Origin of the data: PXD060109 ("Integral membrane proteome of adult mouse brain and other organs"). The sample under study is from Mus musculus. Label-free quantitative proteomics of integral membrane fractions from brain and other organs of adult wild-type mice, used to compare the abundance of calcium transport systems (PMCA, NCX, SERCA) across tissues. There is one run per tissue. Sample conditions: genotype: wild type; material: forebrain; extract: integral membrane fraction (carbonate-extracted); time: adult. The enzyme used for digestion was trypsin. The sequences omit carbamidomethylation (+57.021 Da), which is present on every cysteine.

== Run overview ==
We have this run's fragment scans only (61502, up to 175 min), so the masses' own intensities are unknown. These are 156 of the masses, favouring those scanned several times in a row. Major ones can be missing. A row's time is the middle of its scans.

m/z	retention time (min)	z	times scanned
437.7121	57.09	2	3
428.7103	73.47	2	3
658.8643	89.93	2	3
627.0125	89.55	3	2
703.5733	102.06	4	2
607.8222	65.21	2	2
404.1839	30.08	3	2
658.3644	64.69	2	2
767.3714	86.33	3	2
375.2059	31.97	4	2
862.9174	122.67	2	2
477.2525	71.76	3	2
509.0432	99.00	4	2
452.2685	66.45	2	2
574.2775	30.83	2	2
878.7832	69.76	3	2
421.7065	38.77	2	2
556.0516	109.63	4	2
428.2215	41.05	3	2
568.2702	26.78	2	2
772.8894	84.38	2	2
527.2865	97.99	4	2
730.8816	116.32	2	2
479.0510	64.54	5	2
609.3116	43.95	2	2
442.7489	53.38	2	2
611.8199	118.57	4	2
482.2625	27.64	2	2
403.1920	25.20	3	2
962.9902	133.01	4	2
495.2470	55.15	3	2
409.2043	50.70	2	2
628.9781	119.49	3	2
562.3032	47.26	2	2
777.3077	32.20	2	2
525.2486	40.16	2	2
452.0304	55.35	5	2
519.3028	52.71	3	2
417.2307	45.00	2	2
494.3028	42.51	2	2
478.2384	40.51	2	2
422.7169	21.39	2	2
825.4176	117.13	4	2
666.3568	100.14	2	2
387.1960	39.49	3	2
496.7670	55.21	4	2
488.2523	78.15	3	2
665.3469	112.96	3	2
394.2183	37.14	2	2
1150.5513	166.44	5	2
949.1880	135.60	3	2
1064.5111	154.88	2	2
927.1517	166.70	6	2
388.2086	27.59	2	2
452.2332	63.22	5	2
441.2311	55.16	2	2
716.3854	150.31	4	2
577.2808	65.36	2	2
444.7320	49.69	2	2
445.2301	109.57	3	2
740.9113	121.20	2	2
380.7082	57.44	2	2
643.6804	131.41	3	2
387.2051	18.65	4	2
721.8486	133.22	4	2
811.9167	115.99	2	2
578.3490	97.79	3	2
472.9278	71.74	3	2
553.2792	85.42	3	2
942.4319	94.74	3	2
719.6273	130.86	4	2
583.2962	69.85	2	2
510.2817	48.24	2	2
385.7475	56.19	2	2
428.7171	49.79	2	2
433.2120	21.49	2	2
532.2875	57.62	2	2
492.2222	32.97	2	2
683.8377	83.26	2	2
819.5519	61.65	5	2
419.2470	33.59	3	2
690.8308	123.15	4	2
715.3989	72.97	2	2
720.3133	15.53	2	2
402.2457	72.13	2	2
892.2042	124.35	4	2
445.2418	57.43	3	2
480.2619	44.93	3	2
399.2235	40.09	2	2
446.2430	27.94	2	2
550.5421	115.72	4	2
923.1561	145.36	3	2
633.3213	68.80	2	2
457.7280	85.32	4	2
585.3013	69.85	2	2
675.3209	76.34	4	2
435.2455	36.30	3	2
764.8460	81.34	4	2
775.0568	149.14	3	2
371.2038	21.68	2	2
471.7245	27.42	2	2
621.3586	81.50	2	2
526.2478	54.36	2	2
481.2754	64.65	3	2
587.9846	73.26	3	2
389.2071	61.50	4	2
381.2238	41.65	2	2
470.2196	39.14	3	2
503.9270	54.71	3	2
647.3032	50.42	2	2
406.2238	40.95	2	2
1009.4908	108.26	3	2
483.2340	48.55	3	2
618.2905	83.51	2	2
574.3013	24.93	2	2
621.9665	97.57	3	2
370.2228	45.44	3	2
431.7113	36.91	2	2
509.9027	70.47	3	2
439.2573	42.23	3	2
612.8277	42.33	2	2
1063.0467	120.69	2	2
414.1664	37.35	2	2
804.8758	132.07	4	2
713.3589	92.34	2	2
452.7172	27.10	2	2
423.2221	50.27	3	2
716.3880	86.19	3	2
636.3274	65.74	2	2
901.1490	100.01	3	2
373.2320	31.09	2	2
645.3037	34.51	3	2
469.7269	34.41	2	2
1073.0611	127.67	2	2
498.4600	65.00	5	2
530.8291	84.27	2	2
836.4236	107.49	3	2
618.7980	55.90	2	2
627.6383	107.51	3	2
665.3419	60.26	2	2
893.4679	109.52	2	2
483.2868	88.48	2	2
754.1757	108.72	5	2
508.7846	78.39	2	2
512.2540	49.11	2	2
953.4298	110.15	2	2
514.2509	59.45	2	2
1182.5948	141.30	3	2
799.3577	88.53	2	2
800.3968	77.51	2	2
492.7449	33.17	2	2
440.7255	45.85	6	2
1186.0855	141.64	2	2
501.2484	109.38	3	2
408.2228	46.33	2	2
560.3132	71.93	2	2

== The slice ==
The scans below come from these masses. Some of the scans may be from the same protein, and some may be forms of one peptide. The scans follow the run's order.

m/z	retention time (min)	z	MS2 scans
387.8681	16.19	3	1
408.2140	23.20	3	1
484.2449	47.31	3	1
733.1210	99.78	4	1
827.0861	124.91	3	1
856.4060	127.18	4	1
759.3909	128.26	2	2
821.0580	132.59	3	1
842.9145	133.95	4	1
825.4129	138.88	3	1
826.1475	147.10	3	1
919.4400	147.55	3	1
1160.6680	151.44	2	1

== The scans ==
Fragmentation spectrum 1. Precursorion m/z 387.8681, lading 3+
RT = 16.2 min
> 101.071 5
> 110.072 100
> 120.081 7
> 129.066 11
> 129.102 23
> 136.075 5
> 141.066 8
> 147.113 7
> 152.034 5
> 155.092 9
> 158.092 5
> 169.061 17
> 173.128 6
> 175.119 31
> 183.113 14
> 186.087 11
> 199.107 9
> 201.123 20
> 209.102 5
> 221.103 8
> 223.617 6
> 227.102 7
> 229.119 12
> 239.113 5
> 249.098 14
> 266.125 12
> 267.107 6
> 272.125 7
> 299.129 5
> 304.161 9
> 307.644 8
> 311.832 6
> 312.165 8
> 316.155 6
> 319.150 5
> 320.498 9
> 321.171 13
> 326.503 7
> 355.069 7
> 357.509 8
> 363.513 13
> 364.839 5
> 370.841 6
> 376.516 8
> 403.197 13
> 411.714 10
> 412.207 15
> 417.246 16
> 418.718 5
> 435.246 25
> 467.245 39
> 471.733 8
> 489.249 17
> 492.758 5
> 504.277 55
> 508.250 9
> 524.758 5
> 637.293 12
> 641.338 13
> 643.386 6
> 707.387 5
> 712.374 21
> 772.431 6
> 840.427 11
Identified fragments:
  147.113 y1+
  707.387 y5+
  418.718 y6++
  467.245 y7++
  311.832 y7+++
  524.758 y8++
  229.119 b2+
  508.250 b8++
  129.102 y1-H2O+
  643.386 y5-CH4SO+
  772.431 y6-CH4SO+
  435.246 y7-CH4SO++
  492.758 y8-CH4SO++
  201.123 a2+
Shortlist: {"LDPEEM(ox)KRK": "90%"}
Further peaks fit a co-eluting peptide: GQHQAHSLER, charge 3, m/z 388.19; its peaks: y1+ 175.119, b2+ 186.087, y2+ 304.161, y3+ 417.246, y4+ 504.277, y5+ 641.338, y6+ 712.374

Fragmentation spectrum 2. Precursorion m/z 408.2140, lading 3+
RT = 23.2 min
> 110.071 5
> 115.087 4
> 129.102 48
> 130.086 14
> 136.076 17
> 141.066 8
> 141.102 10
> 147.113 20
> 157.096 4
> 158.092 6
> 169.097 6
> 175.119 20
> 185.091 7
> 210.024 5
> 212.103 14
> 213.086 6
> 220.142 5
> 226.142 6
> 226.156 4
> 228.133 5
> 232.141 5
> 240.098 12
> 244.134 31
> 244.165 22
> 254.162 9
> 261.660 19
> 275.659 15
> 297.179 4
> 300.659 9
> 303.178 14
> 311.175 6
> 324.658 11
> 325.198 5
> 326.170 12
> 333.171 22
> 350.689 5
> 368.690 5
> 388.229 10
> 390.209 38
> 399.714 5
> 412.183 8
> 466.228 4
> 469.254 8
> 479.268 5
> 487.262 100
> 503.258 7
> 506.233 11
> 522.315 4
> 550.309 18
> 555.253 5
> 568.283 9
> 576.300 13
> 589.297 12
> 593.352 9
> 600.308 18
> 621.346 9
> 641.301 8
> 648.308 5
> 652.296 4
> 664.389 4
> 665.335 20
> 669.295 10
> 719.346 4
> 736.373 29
Identified fragments:
  175.119 y1+
  232.141 y2+
  303.178 y3+
  390.209 y4+
  487.262 y5+
  244.134 y5++
  576.300 y11++
  169.097 b2+
  325.198 b3+
  550.309 b5+
  275.659 b5++
  621.346 b6+
  311.175 b6++
  736.373 b7+
  368.690 b7++
  158.092 y1-NH3+
  469.254 y5-H2O+
  719.346 b7-NH3+
  141.102 a2+
  522.315 a5+
  593.352 a6+
  157.096 internal-PS-CO
  185.091 internal-PS
  213.086 internal-DP
  254.162 internal-PR
  412.183 internal-PQAD
  479.268 internal-PRPQ
  665.335 internal-PRPQAD
Shortlist: {"APRPQADPSAGR": "99%"}

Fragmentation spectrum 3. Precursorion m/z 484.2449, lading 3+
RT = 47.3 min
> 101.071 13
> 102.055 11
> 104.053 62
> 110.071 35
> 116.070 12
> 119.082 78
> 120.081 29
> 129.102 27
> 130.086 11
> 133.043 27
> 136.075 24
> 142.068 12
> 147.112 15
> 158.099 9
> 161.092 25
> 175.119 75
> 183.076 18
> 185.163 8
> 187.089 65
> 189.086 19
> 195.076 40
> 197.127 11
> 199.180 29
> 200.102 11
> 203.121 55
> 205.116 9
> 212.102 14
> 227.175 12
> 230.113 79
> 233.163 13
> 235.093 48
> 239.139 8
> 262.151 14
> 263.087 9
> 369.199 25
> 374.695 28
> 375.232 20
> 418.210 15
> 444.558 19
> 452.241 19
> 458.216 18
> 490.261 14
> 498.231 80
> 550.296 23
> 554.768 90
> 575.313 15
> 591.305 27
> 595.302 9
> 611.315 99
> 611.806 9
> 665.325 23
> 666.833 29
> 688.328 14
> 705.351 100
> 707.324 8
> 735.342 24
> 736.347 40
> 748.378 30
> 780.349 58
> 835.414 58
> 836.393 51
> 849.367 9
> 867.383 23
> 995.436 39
Identified fragments:
  175.119 y1+
  369.199 y3+
  611.315 y5+
  748.378 y6+
  374.695 y6++
  835.414 y7+
  418.210 y7++
  995.436 y8+
  498.231 y8++
  554.768 y9++
  230.113 b2+
  666.833 y11-NH3++
  212.102 b2-H2O+
  101.071 imm(Q)
  102.055 imm(E)
  110.071 imm(H)
  133.043 imm(C(cam))
Shortlist: {"TQILCSHLEGHR": "99%"}
Further peaks fit a co-eluting peptide: TSDDEVFR, charge 2, m/z 484.72; its peaks: b2+ 189.086, y4+ 550.296, y5+ 665.325, y6+ 780.349, y7+ 867.383

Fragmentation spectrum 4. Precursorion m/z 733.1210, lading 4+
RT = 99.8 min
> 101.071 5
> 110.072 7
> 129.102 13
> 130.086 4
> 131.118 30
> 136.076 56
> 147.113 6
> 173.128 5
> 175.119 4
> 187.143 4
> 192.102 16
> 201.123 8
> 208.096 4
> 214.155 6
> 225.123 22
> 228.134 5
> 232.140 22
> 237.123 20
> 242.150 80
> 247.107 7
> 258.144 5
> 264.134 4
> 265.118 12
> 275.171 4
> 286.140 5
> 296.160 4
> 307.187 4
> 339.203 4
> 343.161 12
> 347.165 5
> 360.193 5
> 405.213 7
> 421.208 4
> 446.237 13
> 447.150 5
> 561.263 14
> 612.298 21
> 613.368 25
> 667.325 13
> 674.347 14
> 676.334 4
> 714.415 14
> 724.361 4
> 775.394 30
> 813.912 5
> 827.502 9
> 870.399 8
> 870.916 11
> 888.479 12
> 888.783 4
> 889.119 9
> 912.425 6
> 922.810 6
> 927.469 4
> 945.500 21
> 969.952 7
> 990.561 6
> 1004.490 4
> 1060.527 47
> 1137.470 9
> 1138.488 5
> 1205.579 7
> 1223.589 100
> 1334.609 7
Identified fragments: nothing assigned
Shortlist: no peptide assigned

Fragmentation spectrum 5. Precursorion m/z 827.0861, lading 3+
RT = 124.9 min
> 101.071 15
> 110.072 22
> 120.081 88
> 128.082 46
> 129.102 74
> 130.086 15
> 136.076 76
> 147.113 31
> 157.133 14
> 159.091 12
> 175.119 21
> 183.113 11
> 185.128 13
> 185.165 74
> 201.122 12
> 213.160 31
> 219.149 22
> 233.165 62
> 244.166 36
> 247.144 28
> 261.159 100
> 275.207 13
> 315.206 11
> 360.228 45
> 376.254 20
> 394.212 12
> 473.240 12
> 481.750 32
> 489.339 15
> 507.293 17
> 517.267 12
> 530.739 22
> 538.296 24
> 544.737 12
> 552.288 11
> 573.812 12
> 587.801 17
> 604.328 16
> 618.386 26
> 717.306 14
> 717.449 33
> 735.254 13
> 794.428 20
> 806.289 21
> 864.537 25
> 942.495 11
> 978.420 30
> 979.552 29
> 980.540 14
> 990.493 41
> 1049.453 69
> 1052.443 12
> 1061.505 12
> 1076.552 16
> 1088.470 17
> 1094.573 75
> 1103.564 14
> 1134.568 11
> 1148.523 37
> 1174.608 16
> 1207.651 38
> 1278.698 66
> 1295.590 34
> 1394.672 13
Identified fragments:
  147.113 y1+
  275.207 y2+
  376.254 y3+
  489.339 y4+
  618.386 y5+
  717.449 y6+
  979.552 y8+
  1094.573 y9+
  1207.651 y10+
  604.328 y10++
  1278.698 y11+
  942.495 y16++
  213.160 b2+
  1088.470 b9+
  544.737 b9++
  129.102 y1-H2O+
  130.086 y1-NH3+
  1076.552 y9-H2O+
  990.493 b9-H3PO4+
  1103.564 b10-H3PO4+
  552.288 b10-H3PO4++
  1174.608 b11-H3PO4+
  587.801 b11-H3PO4++
  185.165 a2+
  794.428 precursor-H3PO4+++
  157.133 internal-IA-CO
  185.128 internal-IA
  219.149 internal-FV-CO
  247.144 internal-FV
  120.081 imm(F)
  136.076 imm(Y)
Shortlist: {"LVSS(ph)ESKNYIALDDFVELTKK": "40%", "LVS(ph)SESKNYIALDDFVELTKK": "40%", "LVSSES(ph)KNYIALDDFVELTKK": "15%"}
The doubt is over which residue is modified.

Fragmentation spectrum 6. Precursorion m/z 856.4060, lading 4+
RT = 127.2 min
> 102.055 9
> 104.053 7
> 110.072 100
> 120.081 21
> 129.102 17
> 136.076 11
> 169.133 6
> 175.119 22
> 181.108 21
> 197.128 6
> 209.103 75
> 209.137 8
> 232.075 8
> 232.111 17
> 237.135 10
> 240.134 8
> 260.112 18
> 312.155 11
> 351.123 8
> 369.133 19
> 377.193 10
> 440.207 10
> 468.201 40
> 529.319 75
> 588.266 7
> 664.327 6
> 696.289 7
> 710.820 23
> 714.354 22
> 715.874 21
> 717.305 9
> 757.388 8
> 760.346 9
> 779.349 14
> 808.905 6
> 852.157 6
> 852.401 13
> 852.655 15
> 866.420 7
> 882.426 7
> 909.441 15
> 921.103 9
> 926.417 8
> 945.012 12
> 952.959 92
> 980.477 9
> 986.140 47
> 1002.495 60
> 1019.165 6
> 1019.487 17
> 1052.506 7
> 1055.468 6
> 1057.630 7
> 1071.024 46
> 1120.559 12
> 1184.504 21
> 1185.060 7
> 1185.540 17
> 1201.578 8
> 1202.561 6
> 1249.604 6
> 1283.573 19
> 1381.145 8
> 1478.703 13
Identified fragments: nothing assigned
Shortlist: no reliable match

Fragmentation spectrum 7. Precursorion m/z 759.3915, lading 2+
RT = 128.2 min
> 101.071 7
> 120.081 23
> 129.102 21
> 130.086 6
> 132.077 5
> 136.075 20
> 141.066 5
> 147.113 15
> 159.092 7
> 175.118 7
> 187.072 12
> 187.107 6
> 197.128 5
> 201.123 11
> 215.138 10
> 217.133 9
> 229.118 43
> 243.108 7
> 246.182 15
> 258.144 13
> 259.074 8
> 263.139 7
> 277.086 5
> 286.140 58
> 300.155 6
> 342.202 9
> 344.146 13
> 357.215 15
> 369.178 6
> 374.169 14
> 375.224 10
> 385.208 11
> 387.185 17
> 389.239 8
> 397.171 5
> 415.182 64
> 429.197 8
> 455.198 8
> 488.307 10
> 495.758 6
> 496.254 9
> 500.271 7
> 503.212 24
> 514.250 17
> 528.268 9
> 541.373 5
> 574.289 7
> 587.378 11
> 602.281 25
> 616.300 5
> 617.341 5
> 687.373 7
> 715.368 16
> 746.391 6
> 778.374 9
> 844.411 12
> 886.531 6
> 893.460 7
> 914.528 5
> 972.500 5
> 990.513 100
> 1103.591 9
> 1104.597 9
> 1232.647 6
Identified fragments:
  147.113 y1+
  389.239 y3+
  488.307 y4+
  746.391 y6+
  893.460 y7+
  990.513 y8+
  495.758 y8++
  1103.591 y9+
  1232.647 y10+
  187.072 b2+
  286.140 b3+
  415.182 b4+
  528.268 b5+
  129.102 y1-H2O+
  130.086 y1-NH3+
  972.500 y8-H2O+
  397.171 b4-H2O+
  258.144 a3+
  387.185 a4+
  500.271 a5+
  201.123 internal-VE-CO
  229.118 internal-VE
  342.202 internal-VEI
  344.146 internal-DVE
  374.169 internal-PFE
  503.212 internal-PFEE
  602.281 internal-PFEEV
  715.368 internal-PFEEVL
  120.081 imm(F)
  1104.597 y9+ M+1
Shortlist: {"ADVEIPFEEVLEK": "99%"}

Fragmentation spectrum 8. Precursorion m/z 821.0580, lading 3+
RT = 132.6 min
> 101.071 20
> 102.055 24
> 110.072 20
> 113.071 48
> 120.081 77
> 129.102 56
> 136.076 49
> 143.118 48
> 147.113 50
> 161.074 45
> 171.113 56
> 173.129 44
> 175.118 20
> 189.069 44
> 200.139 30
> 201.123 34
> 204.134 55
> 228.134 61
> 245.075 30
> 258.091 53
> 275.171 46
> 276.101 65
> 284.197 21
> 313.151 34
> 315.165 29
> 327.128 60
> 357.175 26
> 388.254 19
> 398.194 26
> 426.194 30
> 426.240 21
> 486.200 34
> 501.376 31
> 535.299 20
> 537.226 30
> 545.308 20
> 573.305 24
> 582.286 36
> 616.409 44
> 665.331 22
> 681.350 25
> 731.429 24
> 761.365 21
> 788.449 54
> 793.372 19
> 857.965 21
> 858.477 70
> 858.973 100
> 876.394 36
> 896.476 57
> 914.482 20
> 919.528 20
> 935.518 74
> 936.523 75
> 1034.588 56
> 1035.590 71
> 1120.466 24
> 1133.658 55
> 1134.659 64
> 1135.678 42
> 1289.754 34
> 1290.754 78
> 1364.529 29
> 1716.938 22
Identified fragments:
  147.113 y1+
  204.134 y2+
  275.171 y3+
  388.254 y4+
  761.365 y7+
  876.394 y8+
  1120.466 y10+
  1364.529 y12+
  171.113 b2+
  284.197 b3+
  129.102 y1-H2O+
  143.118 a2+
  101.071 imm(Q)
  102.055 imm(E)
  120.081 imm(F)
Shortlist: {"GIIPTNLFLQDEDEDEDELAGK": "90%"}

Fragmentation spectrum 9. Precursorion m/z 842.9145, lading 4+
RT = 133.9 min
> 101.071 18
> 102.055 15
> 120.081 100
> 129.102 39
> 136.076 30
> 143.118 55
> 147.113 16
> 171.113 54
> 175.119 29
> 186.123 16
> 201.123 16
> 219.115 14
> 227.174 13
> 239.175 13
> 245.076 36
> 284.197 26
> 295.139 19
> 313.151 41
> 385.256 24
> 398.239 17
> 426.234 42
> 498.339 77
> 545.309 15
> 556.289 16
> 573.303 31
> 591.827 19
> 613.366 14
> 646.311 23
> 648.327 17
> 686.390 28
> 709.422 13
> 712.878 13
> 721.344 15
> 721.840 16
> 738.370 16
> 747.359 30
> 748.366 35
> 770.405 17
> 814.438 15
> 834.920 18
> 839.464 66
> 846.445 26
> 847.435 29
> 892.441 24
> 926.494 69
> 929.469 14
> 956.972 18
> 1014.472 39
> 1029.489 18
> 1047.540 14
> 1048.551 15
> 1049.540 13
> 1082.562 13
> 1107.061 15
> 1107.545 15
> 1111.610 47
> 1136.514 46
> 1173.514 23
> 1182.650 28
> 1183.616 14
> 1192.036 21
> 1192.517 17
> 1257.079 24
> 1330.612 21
Compared with scan 8, the neutral mass is about 907.48 Da heavier. Recurring here: scan 8's b2+ and b3+. Moved by the same mass: scan 8's y2+ to 1111.610 (y10+ here), y3+ to 1182.650 (y11+ here).
Identified fragments:
  175.119 y1+
  385.256 y3+
  498.339 y4+
  613.366 y5+
  839.464 y7+
  926.494 y8+
  1111.610 y10+
  1182.650 y11+
  591.827 y11++
  770.405 y14++
  834.920 y15++
  892.441 y16++
  1014.472 y18++
  1136.514 y20++
  1257.079 y22++
  1330.612 y23++
  171.113 b2+
  284.197 b3+
  709.422 b7+
  1192.036 y21-NH3++
  143.118 a2+
  186.123 internal-GK
  227.174 internal-II
  245.076 internal-DE
  295.139 internal-PTN-H2O
  313.151 internal-PTN
  426.234 internal-IPTN
  573.303 internal-PTNLF
  686.390 internal-PTNLFL
  101.071 imm(Q)
  102.055 imm(E)
  120.081 imm(F)
Shortlist: {"GIIPTNLFLQDEDEDEDELAGKSPEDLPLR": "99%"}

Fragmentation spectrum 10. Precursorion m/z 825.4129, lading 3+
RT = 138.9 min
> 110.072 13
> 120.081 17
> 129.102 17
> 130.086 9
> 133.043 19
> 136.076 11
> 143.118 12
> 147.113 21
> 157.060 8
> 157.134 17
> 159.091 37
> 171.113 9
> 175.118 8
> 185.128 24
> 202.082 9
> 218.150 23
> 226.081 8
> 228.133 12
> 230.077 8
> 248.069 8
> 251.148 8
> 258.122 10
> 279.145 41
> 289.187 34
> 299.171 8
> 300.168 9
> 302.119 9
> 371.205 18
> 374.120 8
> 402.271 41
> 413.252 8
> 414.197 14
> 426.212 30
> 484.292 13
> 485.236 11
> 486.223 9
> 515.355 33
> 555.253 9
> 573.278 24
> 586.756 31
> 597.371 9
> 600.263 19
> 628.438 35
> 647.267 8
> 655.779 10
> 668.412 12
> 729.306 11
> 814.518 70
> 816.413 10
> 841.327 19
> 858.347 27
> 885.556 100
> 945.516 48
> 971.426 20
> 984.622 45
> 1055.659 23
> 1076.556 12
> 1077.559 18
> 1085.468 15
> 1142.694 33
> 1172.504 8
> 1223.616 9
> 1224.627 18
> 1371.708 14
Identified fragments:
  147.113 y1+
  218.150 y2+
  289.187 y3+
  402.271 y4+
  515.355 y5+
  628.438 y6+
  814.518 y7+
  885.556 y8+
  984.622 y9+
  1055.659 y10+
  1142.694 y11+
  185.128 b2+
  299.171 b3+
  414.197 b4+
  485.236 b5+
  600.263 b6+
  729.306 b7+
  858.347 b8+
  971.426 b9+
  1085.468 b10+
  1172.504 b11+
  129.102 y1-H2O+
  130.086 y1-NH3+
  841.327 b8-NH3+
  157.134 a2+
  143.118 internal-AV-CO
  171.113 internal-AV
  202.082 internal-NS
  228.133 internal-LN
  230.077 internal-ND
  248.069 internal-SC
  258.122 internal-AW
  300.168 internal-WL
  371.205 internal-AWL
  374.120 internal-DEE
  413.252 internal-WLI
  484.292 internal-AWLI
  486.223 internal-EELN
  133.043 imm(C(cam))
  159.091 imm(W)
Shortlist: {"LANDADEELNSCSAVAWLILAAK": "99%"}

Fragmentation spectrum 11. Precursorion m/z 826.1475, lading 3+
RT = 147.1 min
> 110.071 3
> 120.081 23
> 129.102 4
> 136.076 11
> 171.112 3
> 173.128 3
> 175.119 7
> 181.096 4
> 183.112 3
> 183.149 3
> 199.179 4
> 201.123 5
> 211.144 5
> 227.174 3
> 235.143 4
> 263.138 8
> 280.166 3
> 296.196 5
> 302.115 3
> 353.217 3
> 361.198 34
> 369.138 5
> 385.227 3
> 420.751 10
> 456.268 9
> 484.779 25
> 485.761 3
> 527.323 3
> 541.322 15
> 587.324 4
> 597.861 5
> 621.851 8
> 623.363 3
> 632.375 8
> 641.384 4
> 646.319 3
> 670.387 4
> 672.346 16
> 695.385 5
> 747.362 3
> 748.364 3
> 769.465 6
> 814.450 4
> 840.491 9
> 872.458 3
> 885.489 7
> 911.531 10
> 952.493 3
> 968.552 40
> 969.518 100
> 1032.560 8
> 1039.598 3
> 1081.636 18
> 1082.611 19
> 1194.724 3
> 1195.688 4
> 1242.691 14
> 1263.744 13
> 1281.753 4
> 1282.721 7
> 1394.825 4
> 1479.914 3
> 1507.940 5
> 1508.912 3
Identified fragments:
  175.119 y1+
  361.198 y2+
  672.346 y5+
  872.458 y7+
  969.518 y8+
  1082.611 y9+
  1195.688 y10+
  1282.721 y11+
  670.387 b6+
  769.465 b7+
  385.227 b7++
  840.491 b8+
  420.751 b8++
  911.531 b9+
  456.268 b9++
  968.552 b10+
  484.779 b10++
  1081.636 b11+
  541.322 b11++
  1194.724 b12+
  597.861 b12++
  1281.753 b13+
  641.384 b13++
  1394.825 b14+
  1507.940 b15+
  952.493 y8-NH3+
  1263.744 b13-H2O+
  632.375 b13-H2O++
  171.112 internal-VA
  173.128 internal-VT-CO
  183.112 internal-VT-H2O
  183.149 internal-LP-CO
  199.179 internal-LL-CO
  201.123 internal-VT
  211.144 internal-LP
  227.174 internal-LL
  296.196 internal-VPV
  302.115 internal-DW
Shortlist: {"RALVTEVAAGLLSLLPTVPVDWR": "99%"}

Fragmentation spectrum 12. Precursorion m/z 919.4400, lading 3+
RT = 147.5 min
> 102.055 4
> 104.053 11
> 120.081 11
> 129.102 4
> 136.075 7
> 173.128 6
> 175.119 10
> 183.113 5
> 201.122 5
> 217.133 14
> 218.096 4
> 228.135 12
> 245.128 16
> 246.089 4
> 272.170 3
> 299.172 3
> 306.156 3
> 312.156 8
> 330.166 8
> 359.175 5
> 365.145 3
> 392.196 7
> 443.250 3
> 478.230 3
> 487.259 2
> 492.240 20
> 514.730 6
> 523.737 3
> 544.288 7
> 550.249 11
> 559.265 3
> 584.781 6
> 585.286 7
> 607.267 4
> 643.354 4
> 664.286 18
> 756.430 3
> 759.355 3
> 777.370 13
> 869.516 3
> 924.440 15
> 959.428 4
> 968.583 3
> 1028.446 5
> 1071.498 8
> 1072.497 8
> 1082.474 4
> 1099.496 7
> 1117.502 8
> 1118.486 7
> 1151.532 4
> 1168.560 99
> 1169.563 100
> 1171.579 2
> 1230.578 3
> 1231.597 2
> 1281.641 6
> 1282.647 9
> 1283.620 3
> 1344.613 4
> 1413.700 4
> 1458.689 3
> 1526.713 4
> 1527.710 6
Identified fragments:
  175.119 y1+
  306.156 y2+
  492.240 y3+
  607.267 y4+
  664.286 y5+
  777.370 y6+
  924.440 y7+
  1071.498 y8+
  1168.560 y9+
  584.781 y9++
  1281.641 y10+
  1526.713 y12+
  201.122 b2+
  330.166 b3+
  443.250 b4+
  759.355 b7+
  959.428 b9+
  1117.502 b11+
  1230.578 b12+
  1344.613 b13+
  1151.532 y9-NH3+
  183.113 b2-H2O+
  312.156 b3-H2O+
  1028.446 b10-H2O+
  1099.496 b11-H2O+
  173.128 a2+
  217.133 internal-PF-CO
  218.096 internal-NM-CO
  228.135 internal-IN
  245.128 internal-PF
  246.089 internal-NM
  299.172 internal-AIN
  359.175 internal-INM
  392.196 internal-PFF
  102.055 imm(E)
  104.053 imm(M)
  120.081 imm(F)
  585.286 y9++ M+1
  1072.497 y8+ M+1
  1169.563 y9+ M+1
  1527.710 y12+ M+1
Shortlist: {"VTEIDNSAESAINMLPFFLGDWMR": "99%"}

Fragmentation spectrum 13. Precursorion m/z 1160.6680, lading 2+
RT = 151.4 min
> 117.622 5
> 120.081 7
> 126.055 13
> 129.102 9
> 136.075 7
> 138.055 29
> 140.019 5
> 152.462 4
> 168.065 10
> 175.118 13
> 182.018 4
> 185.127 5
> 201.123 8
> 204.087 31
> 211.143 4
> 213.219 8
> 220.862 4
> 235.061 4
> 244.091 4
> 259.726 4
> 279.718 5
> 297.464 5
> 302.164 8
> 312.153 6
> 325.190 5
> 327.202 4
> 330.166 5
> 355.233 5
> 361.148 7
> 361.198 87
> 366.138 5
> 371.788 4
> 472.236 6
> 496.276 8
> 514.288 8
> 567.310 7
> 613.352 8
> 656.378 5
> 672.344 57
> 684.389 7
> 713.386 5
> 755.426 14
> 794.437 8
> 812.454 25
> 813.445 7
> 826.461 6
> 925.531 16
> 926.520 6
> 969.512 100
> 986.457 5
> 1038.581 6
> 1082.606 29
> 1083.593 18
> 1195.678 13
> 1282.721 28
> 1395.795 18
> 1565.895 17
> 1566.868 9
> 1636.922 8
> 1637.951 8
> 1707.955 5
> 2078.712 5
Against scan 11, the neutral mass is about 156.10 Da lighter. Shared peaks include scan 11's y1+, y2+, y5+, y8+, y9+, y10+ and y11+. Moved by the same mass: that scan's b6+ to 514.288 (b5+ here), b7+ to 613.352 (b6+ here), b8+ to 684.389 (b7+ here), b9+ to 755.426 (b8+ here), b10+ to 812.454 (b9+ here).
Identified fragments:
  175.118 y1+
  361.198 y2+
  672.344 y5+
  969.512 y8+
  1082.606 y9+
  1195.678 y10+
  1282.721 y11+
  1395.795 y12+
  1565.895 y14+
  1636.922 y15+
  1707.955 y16+
  185.127 b2+
  514.288 b5+
  613.352 b6+
  684.389 b7+
  755.426 b8+
  812.454 b9+
  925.531 b10+
  496.276 b5-H2O+
  794.437 b9-H2O+
  201.123 internal-VT
  211.143 internal-LP
  312.153 internal-PVD
  330.166 internal-VTE
  355.233 internal-AGLL
Shortlist: {"ALVTEVAAGLLSLLPTVPVDWR": "99%"}

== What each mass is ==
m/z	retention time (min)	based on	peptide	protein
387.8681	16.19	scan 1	LDPEEM(ox)KRK	Tomm5
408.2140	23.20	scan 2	APRPQADPSAGR	Wfs1
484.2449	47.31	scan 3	TQILCSHLEGHR	Wfs1
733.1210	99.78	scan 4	unassigned	-
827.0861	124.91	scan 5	LVSS(ph)ESKNYIALDDFVELTKK (site uncertain)	Wfs1
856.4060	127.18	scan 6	unassigned	-
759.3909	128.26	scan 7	ADVEIPFEEVLEK	Wfs1
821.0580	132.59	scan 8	GIIPTNLFLQDEDEDEDELAGK	Wfs1
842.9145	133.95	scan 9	GIIPTNLFLQDEDEDEDELAGKSPEDLPLR	Wfs1
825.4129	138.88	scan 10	LANDADEELNSCSAVAWLILAAK	Wfs1
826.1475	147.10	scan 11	RALVTEVAAGLLSLLPTVPVDWR	Wfs1
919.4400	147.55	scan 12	VTEIDNSAESAINMLPFFLGDWMR	Wfs1
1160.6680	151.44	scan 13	ALVTEVAAGLLSLLPTVPVDWR	Wfs1

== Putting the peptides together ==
- Scans 2, 3, 5, 7, 8, 9, 10, 11, 12 and 13: 10 peptides of Wolframin (Wfs1, P56695). These scans cover residues 43-54, 83-95, 114-136, 234-254, 258-287, 459-481, 688-699 and 711-734 of its 890 residues.